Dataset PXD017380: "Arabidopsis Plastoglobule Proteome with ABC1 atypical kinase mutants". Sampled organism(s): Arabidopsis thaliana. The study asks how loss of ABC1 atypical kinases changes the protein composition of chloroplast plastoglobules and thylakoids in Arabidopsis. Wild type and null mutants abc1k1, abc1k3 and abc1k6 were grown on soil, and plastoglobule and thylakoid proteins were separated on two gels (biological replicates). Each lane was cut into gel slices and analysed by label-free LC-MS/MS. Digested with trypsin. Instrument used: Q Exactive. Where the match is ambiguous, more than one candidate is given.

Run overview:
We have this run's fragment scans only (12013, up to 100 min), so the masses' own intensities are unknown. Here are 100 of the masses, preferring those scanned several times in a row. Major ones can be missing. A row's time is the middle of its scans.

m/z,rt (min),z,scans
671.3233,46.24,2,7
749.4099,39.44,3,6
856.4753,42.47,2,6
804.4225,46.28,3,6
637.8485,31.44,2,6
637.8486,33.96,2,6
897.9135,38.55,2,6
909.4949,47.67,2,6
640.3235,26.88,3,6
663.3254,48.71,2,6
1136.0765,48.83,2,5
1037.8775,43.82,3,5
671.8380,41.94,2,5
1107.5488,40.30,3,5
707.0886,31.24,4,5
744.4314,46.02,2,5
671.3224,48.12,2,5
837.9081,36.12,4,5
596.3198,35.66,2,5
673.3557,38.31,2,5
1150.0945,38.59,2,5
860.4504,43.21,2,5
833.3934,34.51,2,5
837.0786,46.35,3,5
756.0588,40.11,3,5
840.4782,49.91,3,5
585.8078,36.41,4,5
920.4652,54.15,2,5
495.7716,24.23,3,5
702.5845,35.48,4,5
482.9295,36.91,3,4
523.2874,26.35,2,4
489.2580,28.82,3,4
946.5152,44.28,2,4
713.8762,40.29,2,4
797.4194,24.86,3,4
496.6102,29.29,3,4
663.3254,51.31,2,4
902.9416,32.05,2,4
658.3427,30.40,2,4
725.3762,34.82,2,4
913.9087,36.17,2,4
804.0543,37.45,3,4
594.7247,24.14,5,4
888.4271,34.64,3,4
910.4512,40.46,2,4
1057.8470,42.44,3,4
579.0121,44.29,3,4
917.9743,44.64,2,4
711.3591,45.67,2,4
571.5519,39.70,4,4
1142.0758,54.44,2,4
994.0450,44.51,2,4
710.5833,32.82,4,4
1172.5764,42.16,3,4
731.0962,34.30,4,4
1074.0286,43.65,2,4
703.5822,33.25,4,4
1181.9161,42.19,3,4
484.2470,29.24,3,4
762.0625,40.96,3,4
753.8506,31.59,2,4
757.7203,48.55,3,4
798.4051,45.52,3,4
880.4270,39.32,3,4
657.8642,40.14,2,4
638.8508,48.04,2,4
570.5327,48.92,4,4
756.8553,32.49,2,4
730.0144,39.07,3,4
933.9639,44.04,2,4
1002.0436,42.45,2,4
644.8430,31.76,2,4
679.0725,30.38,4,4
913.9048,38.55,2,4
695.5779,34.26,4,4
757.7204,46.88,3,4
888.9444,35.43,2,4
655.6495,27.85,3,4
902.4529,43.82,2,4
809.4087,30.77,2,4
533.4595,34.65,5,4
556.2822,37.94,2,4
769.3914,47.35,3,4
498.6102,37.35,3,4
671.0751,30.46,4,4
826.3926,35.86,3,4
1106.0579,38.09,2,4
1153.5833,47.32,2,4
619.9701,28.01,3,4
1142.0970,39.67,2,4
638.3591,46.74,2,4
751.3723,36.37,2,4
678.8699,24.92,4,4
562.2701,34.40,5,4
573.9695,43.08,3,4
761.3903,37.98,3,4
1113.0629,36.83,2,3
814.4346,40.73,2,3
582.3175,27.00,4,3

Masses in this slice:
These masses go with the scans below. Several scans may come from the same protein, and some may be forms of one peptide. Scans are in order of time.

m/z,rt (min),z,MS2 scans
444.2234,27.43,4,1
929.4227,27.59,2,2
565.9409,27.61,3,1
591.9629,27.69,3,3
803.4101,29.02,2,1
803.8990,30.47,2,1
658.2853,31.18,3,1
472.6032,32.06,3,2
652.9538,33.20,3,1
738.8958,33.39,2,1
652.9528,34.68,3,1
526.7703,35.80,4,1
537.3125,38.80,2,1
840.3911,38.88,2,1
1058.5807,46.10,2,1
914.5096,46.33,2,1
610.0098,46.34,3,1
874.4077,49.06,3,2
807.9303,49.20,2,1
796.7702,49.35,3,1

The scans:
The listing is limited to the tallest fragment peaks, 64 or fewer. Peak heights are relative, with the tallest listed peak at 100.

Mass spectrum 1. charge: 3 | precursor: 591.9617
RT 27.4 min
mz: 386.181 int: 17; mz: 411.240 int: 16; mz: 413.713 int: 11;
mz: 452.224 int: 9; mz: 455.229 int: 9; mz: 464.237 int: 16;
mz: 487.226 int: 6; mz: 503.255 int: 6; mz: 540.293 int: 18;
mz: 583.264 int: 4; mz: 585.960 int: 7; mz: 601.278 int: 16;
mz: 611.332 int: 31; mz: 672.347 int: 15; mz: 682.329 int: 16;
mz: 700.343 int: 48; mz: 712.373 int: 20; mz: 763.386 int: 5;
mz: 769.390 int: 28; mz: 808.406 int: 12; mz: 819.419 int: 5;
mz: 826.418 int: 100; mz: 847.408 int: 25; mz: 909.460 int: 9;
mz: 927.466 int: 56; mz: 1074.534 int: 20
Possible sequences:
1. TFHTGGVFTGGTAEHVR (0.99)
Protein: DNA-directed RNA polymerase subunit beta'' (rpoC2, P56764)
Assignments:
| m/z | ion |
|---|---|
| 386.181 | b(3) |
| 411.240 | y(3) |
| 413.713 | y(8)^2 |
| 455.229 | y(9)-H2O^2 |
| 464.237 | y(9)^2 |
| 487.226 | b(4) |
| 540.293 | y(4) |
| 583.264 | b(6)-H2O |
| 585.960 | precursor-H2O^3 |
| 601.278 | b(6) |
| 611.332 | y(5) |
| 672.347 | a(7) |
| 682.329 | b(14)^2 |
| 700.343 | b(7) |
| 712.373 | y(6) |
| 763.386 | y(15)^2 |
| 769.390 | y(7) |
| 808.406 | y(8)-H2O |
| 819.419 | a(8) |
| 826.418 | y(8) |
| 847.408 | b(8) |
| 909.460 | y(9)-H2O |
| 927.466 | y(9) |
| 1074.534 | y(10) |

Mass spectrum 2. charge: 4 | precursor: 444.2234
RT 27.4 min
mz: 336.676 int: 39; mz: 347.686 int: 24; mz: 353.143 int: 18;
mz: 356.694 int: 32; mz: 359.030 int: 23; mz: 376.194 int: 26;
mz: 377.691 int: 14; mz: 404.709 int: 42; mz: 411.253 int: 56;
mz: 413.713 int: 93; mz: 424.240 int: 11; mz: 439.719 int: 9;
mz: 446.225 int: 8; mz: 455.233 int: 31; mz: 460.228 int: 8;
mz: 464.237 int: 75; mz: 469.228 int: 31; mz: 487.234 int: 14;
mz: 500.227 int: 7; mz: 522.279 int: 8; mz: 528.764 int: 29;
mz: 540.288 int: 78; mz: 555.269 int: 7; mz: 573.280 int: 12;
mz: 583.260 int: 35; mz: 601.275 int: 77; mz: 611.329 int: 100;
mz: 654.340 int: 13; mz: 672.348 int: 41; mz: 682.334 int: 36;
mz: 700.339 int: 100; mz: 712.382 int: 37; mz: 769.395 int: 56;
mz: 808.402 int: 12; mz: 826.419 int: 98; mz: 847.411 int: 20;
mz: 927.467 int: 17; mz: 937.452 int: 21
The same neutral mass as scan 1, in a different charge state and at about the same time. Recurring here: scan 1's y(4), y(5), y(6), y(7), y(8), y(8)^2, y(9) and y(9)^2.
Possible sequences:
1. TFHTGGVFTGGTAEHVR (0.99)
Protein: DNA-directed RNA polymerase subunit beta'' (rpoC2, P56764)
Assignments:
| m/z | ion |
|---|---|
| 347.686 | y(6)-H2O^2 |
| 356.694 | y(6)^2 |
| 376.194 | y(7)-H2O^2 |
| 404.709 | y(8)-H2O^2 |
| 411.253 | y(3) |
| 413.713 | y(8)^2 |
| 439.719 | precursor-H2O^4 |
| 455.233 | y(9)-H2O^2 |
| 464.237 | y(9)^2 |
| 469.228 | b(4)-H2O |
| 487.234 | b(4) |
| 522.279 | y(4)-H2O |
| 528.764 | y(10)-H2O^2 |
| 540.288 | y(4) |
| 573.280 | b(12)-H2O^2 |
| 583.260 | b(6)-H2O |
| 601.275 | b(6) |
| 611.329 | y(5) |
| 672.348 | a(7) |
| 682.334 | b(7)-H2O |
| 700.339 | b(7) |
| 712.382 | y(6) |
| 769.395 | y(7) |
| 808.402 | y(8)-H2O |
| 826.419 | y(8) |
| 847.411 | b(8) |
| 927.467 | y(9) |

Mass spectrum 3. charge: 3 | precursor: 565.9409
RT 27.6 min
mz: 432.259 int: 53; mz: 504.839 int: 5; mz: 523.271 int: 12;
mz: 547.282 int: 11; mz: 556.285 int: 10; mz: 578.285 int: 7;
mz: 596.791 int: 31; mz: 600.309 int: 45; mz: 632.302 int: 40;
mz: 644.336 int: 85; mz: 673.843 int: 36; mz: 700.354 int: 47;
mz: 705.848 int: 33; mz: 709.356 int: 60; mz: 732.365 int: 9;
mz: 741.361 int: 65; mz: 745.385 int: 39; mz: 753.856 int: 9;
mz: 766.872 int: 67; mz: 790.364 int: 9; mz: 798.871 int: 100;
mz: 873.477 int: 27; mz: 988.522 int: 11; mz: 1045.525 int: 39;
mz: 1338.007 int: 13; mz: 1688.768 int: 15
Possible sequences:
1. VDAFAM[+15.9949]GDKTPDASVR (0.99)
Protein: hypothetical protein (AN1_LOCUS26742, A0A654GF01)
Assignments:
| m/z | ion |
|---|---|
| 432.259 | y(4) |
| 523.271 | y(10)^2 |
| 547.282 | y(5) |
| 596.791 | y(11)^2 |
| 600.309 | y(12)-CH4SO^2 |
| 632.302 | y(12)^2 |
| 644.336 | y(6) |
| 673.843 | y(13)-CH4SO^2 |
| 705.848 | y(13)^2 |
| 709.356 | y(14)-CH4SO^2 |
| 732.365 | y(14)-H2O^2 |
| 741.361 | y(14)^2 |
| 745.385 | y(7) |
| 766.872 | y(15)-CH4SO^2 |
| 790.364 | y(15)-NH3^2 |
| 798.871 | y(15)^2 |
| 873.477 | y(8) |
| 988.522 | y(9) |
| 1045.525 | y(10) |

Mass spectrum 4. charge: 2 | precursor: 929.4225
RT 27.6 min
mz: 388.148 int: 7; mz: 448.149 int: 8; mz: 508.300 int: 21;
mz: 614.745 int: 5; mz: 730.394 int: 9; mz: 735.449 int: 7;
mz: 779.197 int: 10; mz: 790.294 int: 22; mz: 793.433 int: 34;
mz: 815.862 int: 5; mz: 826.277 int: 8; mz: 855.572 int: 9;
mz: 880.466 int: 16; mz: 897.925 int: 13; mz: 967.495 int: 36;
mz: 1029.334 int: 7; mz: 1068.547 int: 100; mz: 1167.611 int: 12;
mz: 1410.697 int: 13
Possible sequences:
1. [+42.0106]-M[+15.9949]EEENVTSSPSTPVHR (0.90)
Protein: Phosphatidate cytidylyltransferase 1 (CDS1, O04928)
Assignments:
| m/z | ion |
|---|---|
| 508.300 | y(4) |
| 790.294 | b(6) |
| 793.433 | y(7) |
| 880.466 | y(8) |
| 967.495 | y(9) |
| 1068.547 | y(10) |
| 1167.611 | y(11) |
| 1410.697 | y(13) |

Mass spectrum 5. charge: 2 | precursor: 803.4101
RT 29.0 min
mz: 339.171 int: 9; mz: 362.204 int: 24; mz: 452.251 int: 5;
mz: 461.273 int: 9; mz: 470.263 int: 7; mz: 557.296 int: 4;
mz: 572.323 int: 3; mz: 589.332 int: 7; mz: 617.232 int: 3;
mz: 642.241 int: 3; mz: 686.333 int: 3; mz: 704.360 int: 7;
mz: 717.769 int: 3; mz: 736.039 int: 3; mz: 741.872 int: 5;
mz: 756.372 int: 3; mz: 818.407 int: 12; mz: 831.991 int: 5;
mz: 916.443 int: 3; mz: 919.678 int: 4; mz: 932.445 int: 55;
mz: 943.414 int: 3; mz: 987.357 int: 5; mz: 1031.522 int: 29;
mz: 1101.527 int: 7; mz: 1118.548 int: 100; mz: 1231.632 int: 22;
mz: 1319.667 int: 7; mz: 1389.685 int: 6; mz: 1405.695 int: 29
Possible sequences:
1. SISSLSVNNDQVSQK (0.99)
Protein: DNA-directed RNA polymerase subunit beta'' (rpoC2, P56764)
Assignments:
| m/z | ion |
|---|---|
| 362.204 | y(3) |
| 461.273 | y(4) |
| 470.263 | b(5)-H2O |
| 557.296 | b(6)-H2O |
| 589.332 | y(5) |
| 704.360 | y(6) |
| 818.407 | y(7) |
| 932.445 | y(8) |
| 1031.522 | y(9) |
| 1101.527 | y(10)-NH3 |
| 1118.548 | y(10) |
| 1231.632 | y(11) |
| 1405.695 | y(13) |

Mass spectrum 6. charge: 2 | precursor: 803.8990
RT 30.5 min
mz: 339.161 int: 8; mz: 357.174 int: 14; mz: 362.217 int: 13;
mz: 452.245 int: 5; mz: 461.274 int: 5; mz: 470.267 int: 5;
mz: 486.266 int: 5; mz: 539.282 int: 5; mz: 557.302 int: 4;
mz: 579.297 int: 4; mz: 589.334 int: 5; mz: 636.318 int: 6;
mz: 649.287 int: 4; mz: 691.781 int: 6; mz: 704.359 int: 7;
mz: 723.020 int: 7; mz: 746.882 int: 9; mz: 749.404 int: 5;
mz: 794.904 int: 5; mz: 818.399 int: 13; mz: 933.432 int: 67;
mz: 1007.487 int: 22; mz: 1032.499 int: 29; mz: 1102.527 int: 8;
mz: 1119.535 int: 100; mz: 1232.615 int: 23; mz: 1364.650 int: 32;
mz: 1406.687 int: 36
Compared with scan 5, this peptide measures about 0.98 Da heavier. The peaks in common include scan 5's y(4), y(5), y(6) and y(7). Shifted by that mass: that scan's y(8) to 933.432, y(9) to 1032.499, y(10) to 1119.535, y(11) to 1232.615, y(13) to 1406.687.
Possible sequences:
1. SISSLSVN[+0.9840]NDQVSQK (0.95)
2. SISSLSVNN[+0.9840]DQVSQK (0.05)
Same sequence; the site is what is uncertain.
Protein: DNA-directed RNA polymerase subunit beta'' (rpoC2, P56764)
Assignments under the best match:
| m/z | ion |
|---|---|
| 357.174 | b(4)-H2O |
| 461.274 | y(4) |
| 470.267 | b(5)-H2O |
| 557.302 | b(6)-H2O |
| 589.334 | y(5) |
| 704.359 | y(6) |
| 794.904 | precursor-H2O^2 |
| 818.399 | y(7) |
| 933.432 | y(8) |
| 1032.499 | y(9) |
| 1119.535 | y(10) |
| 1232.615 | y(11) |
| 1406.687 | y(13) |

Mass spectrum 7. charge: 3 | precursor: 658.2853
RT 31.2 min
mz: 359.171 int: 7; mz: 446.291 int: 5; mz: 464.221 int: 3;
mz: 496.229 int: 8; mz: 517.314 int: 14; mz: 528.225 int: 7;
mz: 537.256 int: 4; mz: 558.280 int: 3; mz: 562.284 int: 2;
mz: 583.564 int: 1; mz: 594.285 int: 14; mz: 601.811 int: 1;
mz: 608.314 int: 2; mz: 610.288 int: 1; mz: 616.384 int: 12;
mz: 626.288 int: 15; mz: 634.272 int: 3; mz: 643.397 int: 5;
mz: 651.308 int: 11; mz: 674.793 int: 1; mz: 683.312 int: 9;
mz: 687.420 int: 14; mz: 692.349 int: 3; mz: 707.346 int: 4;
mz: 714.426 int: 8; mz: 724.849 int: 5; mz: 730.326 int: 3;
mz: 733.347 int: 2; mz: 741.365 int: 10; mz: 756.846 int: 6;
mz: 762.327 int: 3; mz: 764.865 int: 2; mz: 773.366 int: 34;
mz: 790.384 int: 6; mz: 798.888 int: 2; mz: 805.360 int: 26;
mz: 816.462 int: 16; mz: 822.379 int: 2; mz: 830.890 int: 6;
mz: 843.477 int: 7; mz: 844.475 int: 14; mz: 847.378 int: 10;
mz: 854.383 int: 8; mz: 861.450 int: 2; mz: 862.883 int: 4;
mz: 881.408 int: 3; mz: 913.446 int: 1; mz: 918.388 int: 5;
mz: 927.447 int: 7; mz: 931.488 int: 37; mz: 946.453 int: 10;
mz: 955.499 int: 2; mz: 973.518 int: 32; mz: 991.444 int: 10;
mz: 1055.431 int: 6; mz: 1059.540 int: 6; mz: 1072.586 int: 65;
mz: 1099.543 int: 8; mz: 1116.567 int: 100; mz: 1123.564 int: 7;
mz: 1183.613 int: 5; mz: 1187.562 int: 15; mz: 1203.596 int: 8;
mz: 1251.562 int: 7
Possible sequences:
1. M[+15.9949]TDPFNPVHMM[+31.9898]SFSGAR (0.20)
2. M[+15.9949]TDPFNPVHM[+31.9898]MSFSGAR (0.15)
Same sequence; the site is what is uncertain.
Protein: DNA-directed RNA polymerase subunit beta'' (rpoC2, P56764), if the peptide is right
Assignments under the best match:
| m/z | ion |
|---|---|
| 528.225 | b(9)^2 |
| 626.288 | y(11)^2 |
| 674.793 | y(12)-NH3^2 |
| 683.312 | y(12)^2 |
| 756.846 | y(13)^2 |
| 805.360 | y(14)^2 |
| 854.383 | y(15)-NH3^2 |
| 862.883 | y(15)^2 |
| 918.388 | b(8) |
| 1055.431 | y(9) |
| 1251.562 | y(11) |

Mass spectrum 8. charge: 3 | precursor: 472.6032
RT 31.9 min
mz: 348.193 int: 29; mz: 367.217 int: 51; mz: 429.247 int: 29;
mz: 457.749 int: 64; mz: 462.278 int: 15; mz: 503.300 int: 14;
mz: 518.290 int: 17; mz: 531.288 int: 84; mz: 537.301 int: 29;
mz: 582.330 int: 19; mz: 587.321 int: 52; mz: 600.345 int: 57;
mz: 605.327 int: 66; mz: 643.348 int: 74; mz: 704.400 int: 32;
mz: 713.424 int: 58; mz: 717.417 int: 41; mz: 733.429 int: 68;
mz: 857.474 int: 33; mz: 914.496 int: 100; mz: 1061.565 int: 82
Possible sequences:
1. IQIFGPNKLEEK (0.70)
2. LQIFGPNKLEEK (0.20)
Leucine and isoleucine cannot be told apart here.
Protein: ATPase 2, plasma membrane-type (AHA2, P19456) (or a close relative)
Assignments under the best match:
| m/z | ion |
|---|---|
| 429.247 | y(7)^2 |
| 457.749 | y(8)^2 |
| 518.290 | y(4) |
| 531.288 | y(9)^2 |
| 582.330 | int(PNKLE) |
| 643.348 | y(11)-NH3^2 |
| 857.474 | y(7) |
| 914.496 | y(8) |
| 1061.565 | y(9) |

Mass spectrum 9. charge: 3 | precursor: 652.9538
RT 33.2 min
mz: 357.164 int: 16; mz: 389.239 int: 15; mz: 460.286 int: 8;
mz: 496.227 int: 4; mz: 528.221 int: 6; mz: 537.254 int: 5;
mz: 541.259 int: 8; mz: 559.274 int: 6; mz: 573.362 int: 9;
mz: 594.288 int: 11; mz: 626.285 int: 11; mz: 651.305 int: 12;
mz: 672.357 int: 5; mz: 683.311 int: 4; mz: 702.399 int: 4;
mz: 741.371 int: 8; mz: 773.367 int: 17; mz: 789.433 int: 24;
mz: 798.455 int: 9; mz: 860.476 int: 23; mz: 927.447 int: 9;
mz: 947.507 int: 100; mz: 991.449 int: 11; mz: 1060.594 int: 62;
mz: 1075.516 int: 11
Possible sequences:
1. MTDPFNPVHM[+15.9949]M[+15.9949]SFSGAR (0.60)
Protein: DNA-directed RNA polymerase subunit beta'' (rpoC2, P56764), if the peptide is right
Assignments:
| m/z | ion |
|---|---|
| 496.227 | y(9)-CH4SO^2 |
| 528.221 | y(9)^2 |
| 594.288 | y(11)-CH4SO^2 |
| 626.285 | y(11)^2 |
| 651.305 | y(12)-CH4SO^2 |
| 683.311 | y(12)^2 |

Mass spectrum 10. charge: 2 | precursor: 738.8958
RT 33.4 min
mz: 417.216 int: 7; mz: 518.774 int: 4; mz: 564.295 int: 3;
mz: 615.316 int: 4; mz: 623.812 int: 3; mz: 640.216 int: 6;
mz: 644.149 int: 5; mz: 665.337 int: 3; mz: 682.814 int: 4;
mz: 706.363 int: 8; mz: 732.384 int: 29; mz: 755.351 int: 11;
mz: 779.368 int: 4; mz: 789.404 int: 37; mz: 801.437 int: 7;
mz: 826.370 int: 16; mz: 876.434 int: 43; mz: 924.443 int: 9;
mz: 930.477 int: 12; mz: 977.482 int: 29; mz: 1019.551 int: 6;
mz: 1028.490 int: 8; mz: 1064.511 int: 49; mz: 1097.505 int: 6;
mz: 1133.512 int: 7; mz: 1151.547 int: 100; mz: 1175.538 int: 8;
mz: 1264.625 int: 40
Possible sequences:
1. LLVSSTIHYSNSR (0.90)
Protein: Putative pectinesterase (SKS9, Q8VYB3)
Assignments:
| m/z | ion |
|---|---|
| 876.434 | y(7) |
| 977.482 | y(8) |
| 1064.511 | y(9) |
| 1133.512 | y(10)-H2O |
| 1151.547 | y(10) |

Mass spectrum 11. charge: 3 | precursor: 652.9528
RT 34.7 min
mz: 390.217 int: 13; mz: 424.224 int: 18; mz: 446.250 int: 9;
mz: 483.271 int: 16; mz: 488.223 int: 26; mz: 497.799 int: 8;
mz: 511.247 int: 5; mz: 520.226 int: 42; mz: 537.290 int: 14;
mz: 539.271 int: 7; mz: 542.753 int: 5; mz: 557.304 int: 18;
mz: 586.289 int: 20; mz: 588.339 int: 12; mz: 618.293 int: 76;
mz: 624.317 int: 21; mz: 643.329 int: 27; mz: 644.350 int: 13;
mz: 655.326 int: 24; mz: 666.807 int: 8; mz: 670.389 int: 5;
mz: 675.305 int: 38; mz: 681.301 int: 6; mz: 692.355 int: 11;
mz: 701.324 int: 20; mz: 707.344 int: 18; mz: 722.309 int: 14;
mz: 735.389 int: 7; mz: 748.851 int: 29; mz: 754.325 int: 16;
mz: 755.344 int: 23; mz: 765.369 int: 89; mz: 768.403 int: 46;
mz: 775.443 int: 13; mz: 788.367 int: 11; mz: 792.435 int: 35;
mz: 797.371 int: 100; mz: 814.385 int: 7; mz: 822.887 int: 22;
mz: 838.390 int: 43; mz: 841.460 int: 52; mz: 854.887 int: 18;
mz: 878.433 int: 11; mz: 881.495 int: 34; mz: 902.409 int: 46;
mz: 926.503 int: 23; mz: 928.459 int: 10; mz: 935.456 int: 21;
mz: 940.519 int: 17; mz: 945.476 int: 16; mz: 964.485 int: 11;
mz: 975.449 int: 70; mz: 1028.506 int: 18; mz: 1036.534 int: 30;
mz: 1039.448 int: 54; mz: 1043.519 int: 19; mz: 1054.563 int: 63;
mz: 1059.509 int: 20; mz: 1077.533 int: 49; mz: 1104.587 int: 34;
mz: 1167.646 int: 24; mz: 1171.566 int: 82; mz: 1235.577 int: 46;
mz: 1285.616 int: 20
Possible sequences:
1. M[+15.9949]TDPFNPVHM[+15.9949]MSFSGAR (0.60)
2. M[+15.9949]TDPFNPVHMM[+15.9949]SFSGAR (0.40)
Same sequence; the site is what is uncertain.
Protein: DNA-directed RNA polymerase subunit beta'' (rpoC2, P56764)
Assignments under the best match:
| m/z | ion |
|---|---|
| 390.217 | y(4) |
| 520.226 | y(9)^2 |
| 537.290 | y(5) |
| 586.289 | y(11)-CH4SO^2 |
| 618.293 | y(11)^2 |
| 624.317 | y(6) |
| 666.807 | y(12)-NH3^2 |
| 675.305 | y(12)^2 |
| 692.355 | int(PFNPVH) |
| 748.851 | y(13)^2 |
| 755.344 | y(7) |
| 765.369 | y(14)-CH4SO^2 |
| 788.367 | y(14)-H2O^2 |
| 797.371 | y(14)^2 |
| 822.887 | y(15)-CH4SO^2 |
| 838.390 | y(8)-CH4SO |
| 854.887 | y(15)^2 |
| 902.409 | y(8) |
| 975.449 | y(9)-CH4SO |
| 1039.448 | y(9) |
| 1235.577 | y(11) |
| 1285.616 | y(12)-CH4SO |

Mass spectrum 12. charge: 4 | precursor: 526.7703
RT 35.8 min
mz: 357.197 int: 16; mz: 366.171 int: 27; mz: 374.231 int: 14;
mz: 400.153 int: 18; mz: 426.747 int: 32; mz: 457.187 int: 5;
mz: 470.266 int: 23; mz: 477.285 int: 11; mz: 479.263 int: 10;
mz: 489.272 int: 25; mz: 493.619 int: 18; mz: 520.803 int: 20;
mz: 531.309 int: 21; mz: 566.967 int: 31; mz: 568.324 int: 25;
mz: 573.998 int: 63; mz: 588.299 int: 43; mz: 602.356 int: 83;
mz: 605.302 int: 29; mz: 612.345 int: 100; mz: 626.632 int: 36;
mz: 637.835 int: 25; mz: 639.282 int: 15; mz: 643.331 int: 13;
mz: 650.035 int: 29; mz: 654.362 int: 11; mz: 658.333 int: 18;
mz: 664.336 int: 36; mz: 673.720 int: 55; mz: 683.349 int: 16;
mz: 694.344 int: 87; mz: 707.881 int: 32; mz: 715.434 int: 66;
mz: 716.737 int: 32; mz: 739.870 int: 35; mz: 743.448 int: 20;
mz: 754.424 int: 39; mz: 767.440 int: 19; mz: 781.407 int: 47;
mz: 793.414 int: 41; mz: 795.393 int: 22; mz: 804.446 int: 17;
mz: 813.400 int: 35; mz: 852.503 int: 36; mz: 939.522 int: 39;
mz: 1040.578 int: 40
Possible sequences:
1. LIDHFGM[+15.9949]AYTSHILDQVK (0.99)
Protein: DNA-directed RNA polymerase subunit beta'' (rpoC2, P56764)
Assignments:
| m/z | ion |
|---|---|
| 426.747 | y(7)^2 |
| 457.187 | int(DHFG) |
| 470.266 | y(8)^2 |
| 479.263 | b(4) |
| 489.272 | y(4) |
| 588.299 | y(15)^3 |
| 602.356 | y(5) |
| 626.632 | y(16)^3 |
| 637.835 | y(11)^2 |
| 664.336 | y(17)^3 |
| 683.349 | b(6) |
| 715.434 | y(6) |
| 739.870 | y(13)^2 |
| 781.407 | y(14)-CH4SO^2 |
| 813.400 | y(14)^2 |
| 852.503 | y(7) |
| 939.522 | y(8) |
| 1040.578 | y(9) |

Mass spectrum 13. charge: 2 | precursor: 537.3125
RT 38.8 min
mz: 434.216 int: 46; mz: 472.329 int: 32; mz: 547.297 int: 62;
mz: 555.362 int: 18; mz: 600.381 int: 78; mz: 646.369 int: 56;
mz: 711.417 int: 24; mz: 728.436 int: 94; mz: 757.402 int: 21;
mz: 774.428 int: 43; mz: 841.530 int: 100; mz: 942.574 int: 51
Possible sequences:
1. MTLQQILAR (0.99)
Protein: Zeaxanthin epoxidase, chloroplastic (ZEP, Q9FGC7)
Assignments:
| m/z | ion |
|---|---|
| 472.329 | y(4) |
| 600.381 | y(5) |
| 711.417 | y(6)-NH3 |
| 728.436 | y(6) |
| 841.530 | y(7) |
| 942.574 | y(8) |

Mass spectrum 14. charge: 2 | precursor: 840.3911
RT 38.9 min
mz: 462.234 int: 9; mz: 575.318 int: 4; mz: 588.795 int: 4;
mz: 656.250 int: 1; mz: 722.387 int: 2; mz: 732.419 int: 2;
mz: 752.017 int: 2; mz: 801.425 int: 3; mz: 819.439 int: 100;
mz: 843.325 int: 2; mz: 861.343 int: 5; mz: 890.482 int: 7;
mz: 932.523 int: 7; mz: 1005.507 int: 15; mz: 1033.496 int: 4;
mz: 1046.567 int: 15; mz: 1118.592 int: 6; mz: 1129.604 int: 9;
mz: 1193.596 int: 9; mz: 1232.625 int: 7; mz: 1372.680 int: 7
Possible sequences:
1. DQDQM[+15.9949]NIPFLSAER (0.99)
Protein: DNA-directed RNA polymerase subunit beta'' (rpoC2, P56764)
Assignments:
| m/z | ion |
|---|---|
| 462.234 | y(4) |
| 575.318 | y(5) |
| 588.795 | y(10)-NH3^2 |
| 722.387 | y(6) |
| 801.425 | y(7)-H2O |
| 819.439 | y(7) |
| 843.325 | b(7)-H2O |
| 861.343 | b(7) |
| 932.523 | y(8) |
| 1046.567 | y(9) |
| 1129.604 | y(10)-CH4SO |
| 1193.596 | y(10) |

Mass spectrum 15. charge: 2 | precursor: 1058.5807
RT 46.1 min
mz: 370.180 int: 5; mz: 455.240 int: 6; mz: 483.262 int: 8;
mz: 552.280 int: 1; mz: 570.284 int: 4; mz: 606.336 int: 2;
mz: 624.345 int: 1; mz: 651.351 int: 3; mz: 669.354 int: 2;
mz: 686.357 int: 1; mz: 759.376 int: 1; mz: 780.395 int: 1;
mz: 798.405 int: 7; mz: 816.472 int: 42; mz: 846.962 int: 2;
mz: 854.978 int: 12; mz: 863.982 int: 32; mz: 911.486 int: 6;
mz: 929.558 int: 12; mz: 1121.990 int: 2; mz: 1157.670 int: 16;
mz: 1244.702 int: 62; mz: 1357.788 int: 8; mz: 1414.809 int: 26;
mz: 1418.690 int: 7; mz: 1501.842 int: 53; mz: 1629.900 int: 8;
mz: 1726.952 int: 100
Possible sequences:
1. EFIPQSGISVEIPINGIFR (0.99)
Protein: DNA-directed RNA polymerase subunit beta'' (rpoC2, P56764)
Assignments:
| m/z | ion |
|---|---|
| 606.336 | y(5) |
| 759.376 | b(7) |
| 816.472 | y(7) |
| 854.978 | y(16)-H2O^2 |
| 863.982 | y(16)^2 |
| 929.558 | y(8) |
| 1157.670 | y(10) |
| 1244.702 | y(11) |
| 1357.788 | y(12) |
| 1414.809 | y(13) |
| 1501.842 | y(14) |
| 1629.900 | y(15) |
| 1726.952 | y(16) |

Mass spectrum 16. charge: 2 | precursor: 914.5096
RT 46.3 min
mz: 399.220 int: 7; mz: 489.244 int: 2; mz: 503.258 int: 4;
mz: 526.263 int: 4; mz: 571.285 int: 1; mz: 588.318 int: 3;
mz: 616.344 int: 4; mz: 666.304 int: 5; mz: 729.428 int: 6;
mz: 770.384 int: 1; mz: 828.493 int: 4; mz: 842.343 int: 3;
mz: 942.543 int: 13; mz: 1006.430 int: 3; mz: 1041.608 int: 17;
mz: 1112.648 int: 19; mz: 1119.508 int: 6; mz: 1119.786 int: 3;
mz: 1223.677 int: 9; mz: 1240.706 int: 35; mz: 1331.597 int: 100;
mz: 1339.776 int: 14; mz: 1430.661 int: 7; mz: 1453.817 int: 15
Possible sequences:
1. FNLNVQAVNVLLDNVR (0.99)
Protein: Clathrin heavy chain 1 (CHC1, Q0WNJ6) (or a close relative)
Assignments:
| m/z | ion |
|---|---|
| 489.244 | b(4) |
| 503.258 | y(4) |
| 571.285 | b(5)-NH3 |
| 588.318 | b(5) |
| 616.344 | y(5) |
| 729.428 | y(6) |
| 770.384 | b(7)-NH3 |
| 828.493 | y(7) |
| 942.543 | y(8) |
| 1041.608 | y(9) |
| 1112.648 | y(10) |
| 1223.677 | y(11)-NH3 |
| 1240.706 | y(11) |
| 1339.776 | y(12) |
| 1453.817 | y(13) |

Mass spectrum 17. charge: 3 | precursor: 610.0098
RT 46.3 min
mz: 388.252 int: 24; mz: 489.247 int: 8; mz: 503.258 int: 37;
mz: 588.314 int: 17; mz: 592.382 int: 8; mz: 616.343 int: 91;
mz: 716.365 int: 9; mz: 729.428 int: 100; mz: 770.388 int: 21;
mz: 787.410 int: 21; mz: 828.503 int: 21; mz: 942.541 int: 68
Same neutral mass as scan 16, at another charge and at about the same time. The peaks in common include that scan's b(4), b(5), y(4), y(5), y(6), y(7) and y(8).
Possible sequences:
1. FNLNVQAVNVLLDNVR (0.99)
Protein: Clathrin heavy chain 1 (CHC1, Q0WNJ6) (or a close relative)
Assignments:
| m/z | ion |
|---|---|
| 489.247 | b(4) |
| 503.258 | y(4) |
| 588.314 | b(5) |
| 616.343 | y(5) |
| 729.428 | y(6) |
| 770.388 | b(7)-NH3 |
| 787.410 | b(7) |
| 828.503 | y(7) |
| 942.541 | y(8) |

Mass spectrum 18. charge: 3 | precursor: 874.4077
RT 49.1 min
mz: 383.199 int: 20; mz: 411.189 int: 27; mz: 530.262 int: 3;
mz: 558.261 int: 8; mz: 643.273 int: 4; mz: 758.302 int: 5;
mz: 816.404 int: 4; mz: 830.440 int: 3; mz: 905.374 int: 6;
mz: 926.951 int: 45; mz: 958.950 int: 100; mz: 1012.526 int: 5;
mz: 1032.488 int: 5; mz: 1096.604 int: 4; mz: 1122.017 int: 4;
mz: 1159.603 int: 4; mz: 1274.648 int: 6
Possible sequences:
1. [-17.0265]-QADLFFPPDFADDFPVAM[+15.9949]QVSHK (0.90)
Protein: Clathrin heavy chain 1 (CHC1, Q0WNJ6) (or a close relative)
Assignments:
| m/z | ion |
|---|---|
| 411.189 | b(4) |
| 530.262 | a(5) |
| 558.261 | b(5) |
| 643.273 | int(PPDFAD) |
| 816.404 | y(7) |
| 926.951 | y(17)-CH4SO^2 |
| 958.950 | y(17)^2 |
| 1012.526 | y(9) |
| 1032.488 | y(18)^2 |
| 1159.603 | y(10) |

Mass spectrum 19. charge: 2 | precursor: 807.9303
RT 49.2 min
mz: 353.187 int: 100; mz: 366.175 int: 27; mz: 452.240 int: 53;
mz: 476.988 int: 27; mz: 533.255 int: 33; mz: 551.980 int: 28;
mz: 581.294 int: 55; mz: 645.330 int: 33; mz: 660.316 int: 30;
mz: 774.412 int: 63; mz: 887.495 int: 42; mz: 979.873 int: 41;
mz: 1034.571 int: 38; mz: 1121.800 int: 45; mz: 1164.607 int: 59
Possible sequences:
1. [-17.0265]-QQIVEFILQNSGQK (0.90)
Protein: hypothetical protein (AT9943_LOCUS11431, A0A7G2EML3)
Assignments:
| m/z | ion |
|---|---|
| 353.187 | b(3) |
| 581.294 | b(5) |
| 774.412 | y(7) |
| 887.495 | y(8) |
| 1034.571 | y(9) |

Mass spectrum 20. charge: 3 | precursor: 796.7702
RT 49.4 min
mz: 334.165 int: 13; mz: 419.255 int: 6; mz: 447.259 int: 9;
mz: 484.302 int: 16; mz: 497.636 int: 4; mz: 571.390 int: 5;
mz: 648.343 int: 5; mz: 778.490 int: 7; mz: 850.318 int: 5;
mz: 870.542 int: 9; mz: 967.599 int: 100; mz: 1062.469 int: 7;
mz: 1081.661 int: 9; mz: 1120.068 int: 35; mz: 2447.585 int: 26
Possible sequences:
1. VLVSEEGM[+15.9949]SNVFLPGELIGLLR (0.60)
Protein: DNA-directed RNA polymerase subunit beta'' (rpoC2, P56764), if the peptide is right
Assignments:
| m/z | ion |
|---|---|
| 484.302 | y(9)^2 |
| 571.390 | y(5) |
| 870.542 | y(8) |
| 967.599 | y(9) |
| 1062.469 | b(10) |

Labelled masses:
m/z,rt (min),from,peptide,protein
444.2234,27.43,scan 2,TFHTGGVFTGGTAEHVR,rpoC2
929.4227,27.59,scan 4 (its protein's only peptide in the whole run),[+42.0106]-M[+15.9949]EEENVTSSPSTPVHR,CDS1 (rests on one peptide)
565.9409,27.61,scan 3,VDAFAM[+15.9949]GDKTPDASVR,hypothetical protein (A0A654GF01)
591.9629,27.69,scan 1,TFHTGGVFTGGTAEHVR,rpoC2
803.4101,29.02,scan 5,SISSLSVNNDQVSQK,rpoC2
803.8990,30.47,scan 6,SISSLSVN[+0.9840]NDQVSQK (site uncertain),rpoC2
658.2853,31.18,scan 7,M[+15.9949]TDPFNPVHMM[+31.9898]SFSGAR (only a guess),"rpoC2, if the peptide is right"
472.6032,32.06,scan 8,IQIFGPNKLEEK (I or L uncertain),AHA2 (or a close relative)
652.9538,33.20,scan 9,MTDPFNPVHM[+15.9949]M[+15.9949]SFSGAR (uncertain),"rpoC2, if the peptide is right"
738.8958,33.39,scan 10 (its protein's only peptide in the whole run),LLVSSTIHYSNSR,SKS9 (rests on one peptide)
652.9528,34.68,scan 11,M[+15.9949]TDPFNPVHM[+15.9949]MSFSGAR (site uncertain),rpoC2
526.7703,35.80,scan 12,LIDHFGM[+15.9949]AYTSHILDQVK,rpoC2
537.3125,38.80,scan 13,MTLQQILAR,ZEP
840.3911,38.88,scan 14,DQDQM[+15.9949]NIPFLSAER,rpoC2
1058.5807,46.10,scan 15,EFIPQSGISVEIPINGIFR,rpoC2
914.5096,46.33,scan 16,FNLNVQAVNVLLDNVR,CHC1 (or a close relative)
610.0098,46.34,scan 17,FNLNVQAVNVLLDNVR,CHC1 (or a close relative)
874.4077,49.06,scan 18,[-17.0265]-QADLFFPPDFADDFPVAM[+15.9949]QVSHK,CHC1 (or a close relative)
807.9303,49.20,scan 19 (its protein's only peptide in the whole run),[-17.0265]-QQIVEFILQNSGQK,hypothetical protein (A0A7G2EML3) (rests on one peptide)
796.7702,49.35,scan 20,VLVSEEGM[+15.9949]SNVFLPGELIGLLR (uncertain),"rpoC2, if the peptide is right"

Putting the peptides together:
- Scans 1, 2, 5, 6, 11, 12, 14 and 15: 6 peptides of DNA-directed RNA polymerase subunit beta'' (rpoC2, P56764). These scans cover residues 26-43, 121-137, 339-355, 496-509, 511-525 and 590-608 of its 1376 residues. Scans 7, 9 and 20 may belong here too.
- Scans 16, 17 and 18: 2 peptides of Clathrin heavy chain 1 (CHC1, Q0WNJ6). These scans cover residues 260-282 and 1089-1104 of its 1705 residues. Each could also come from a close relative.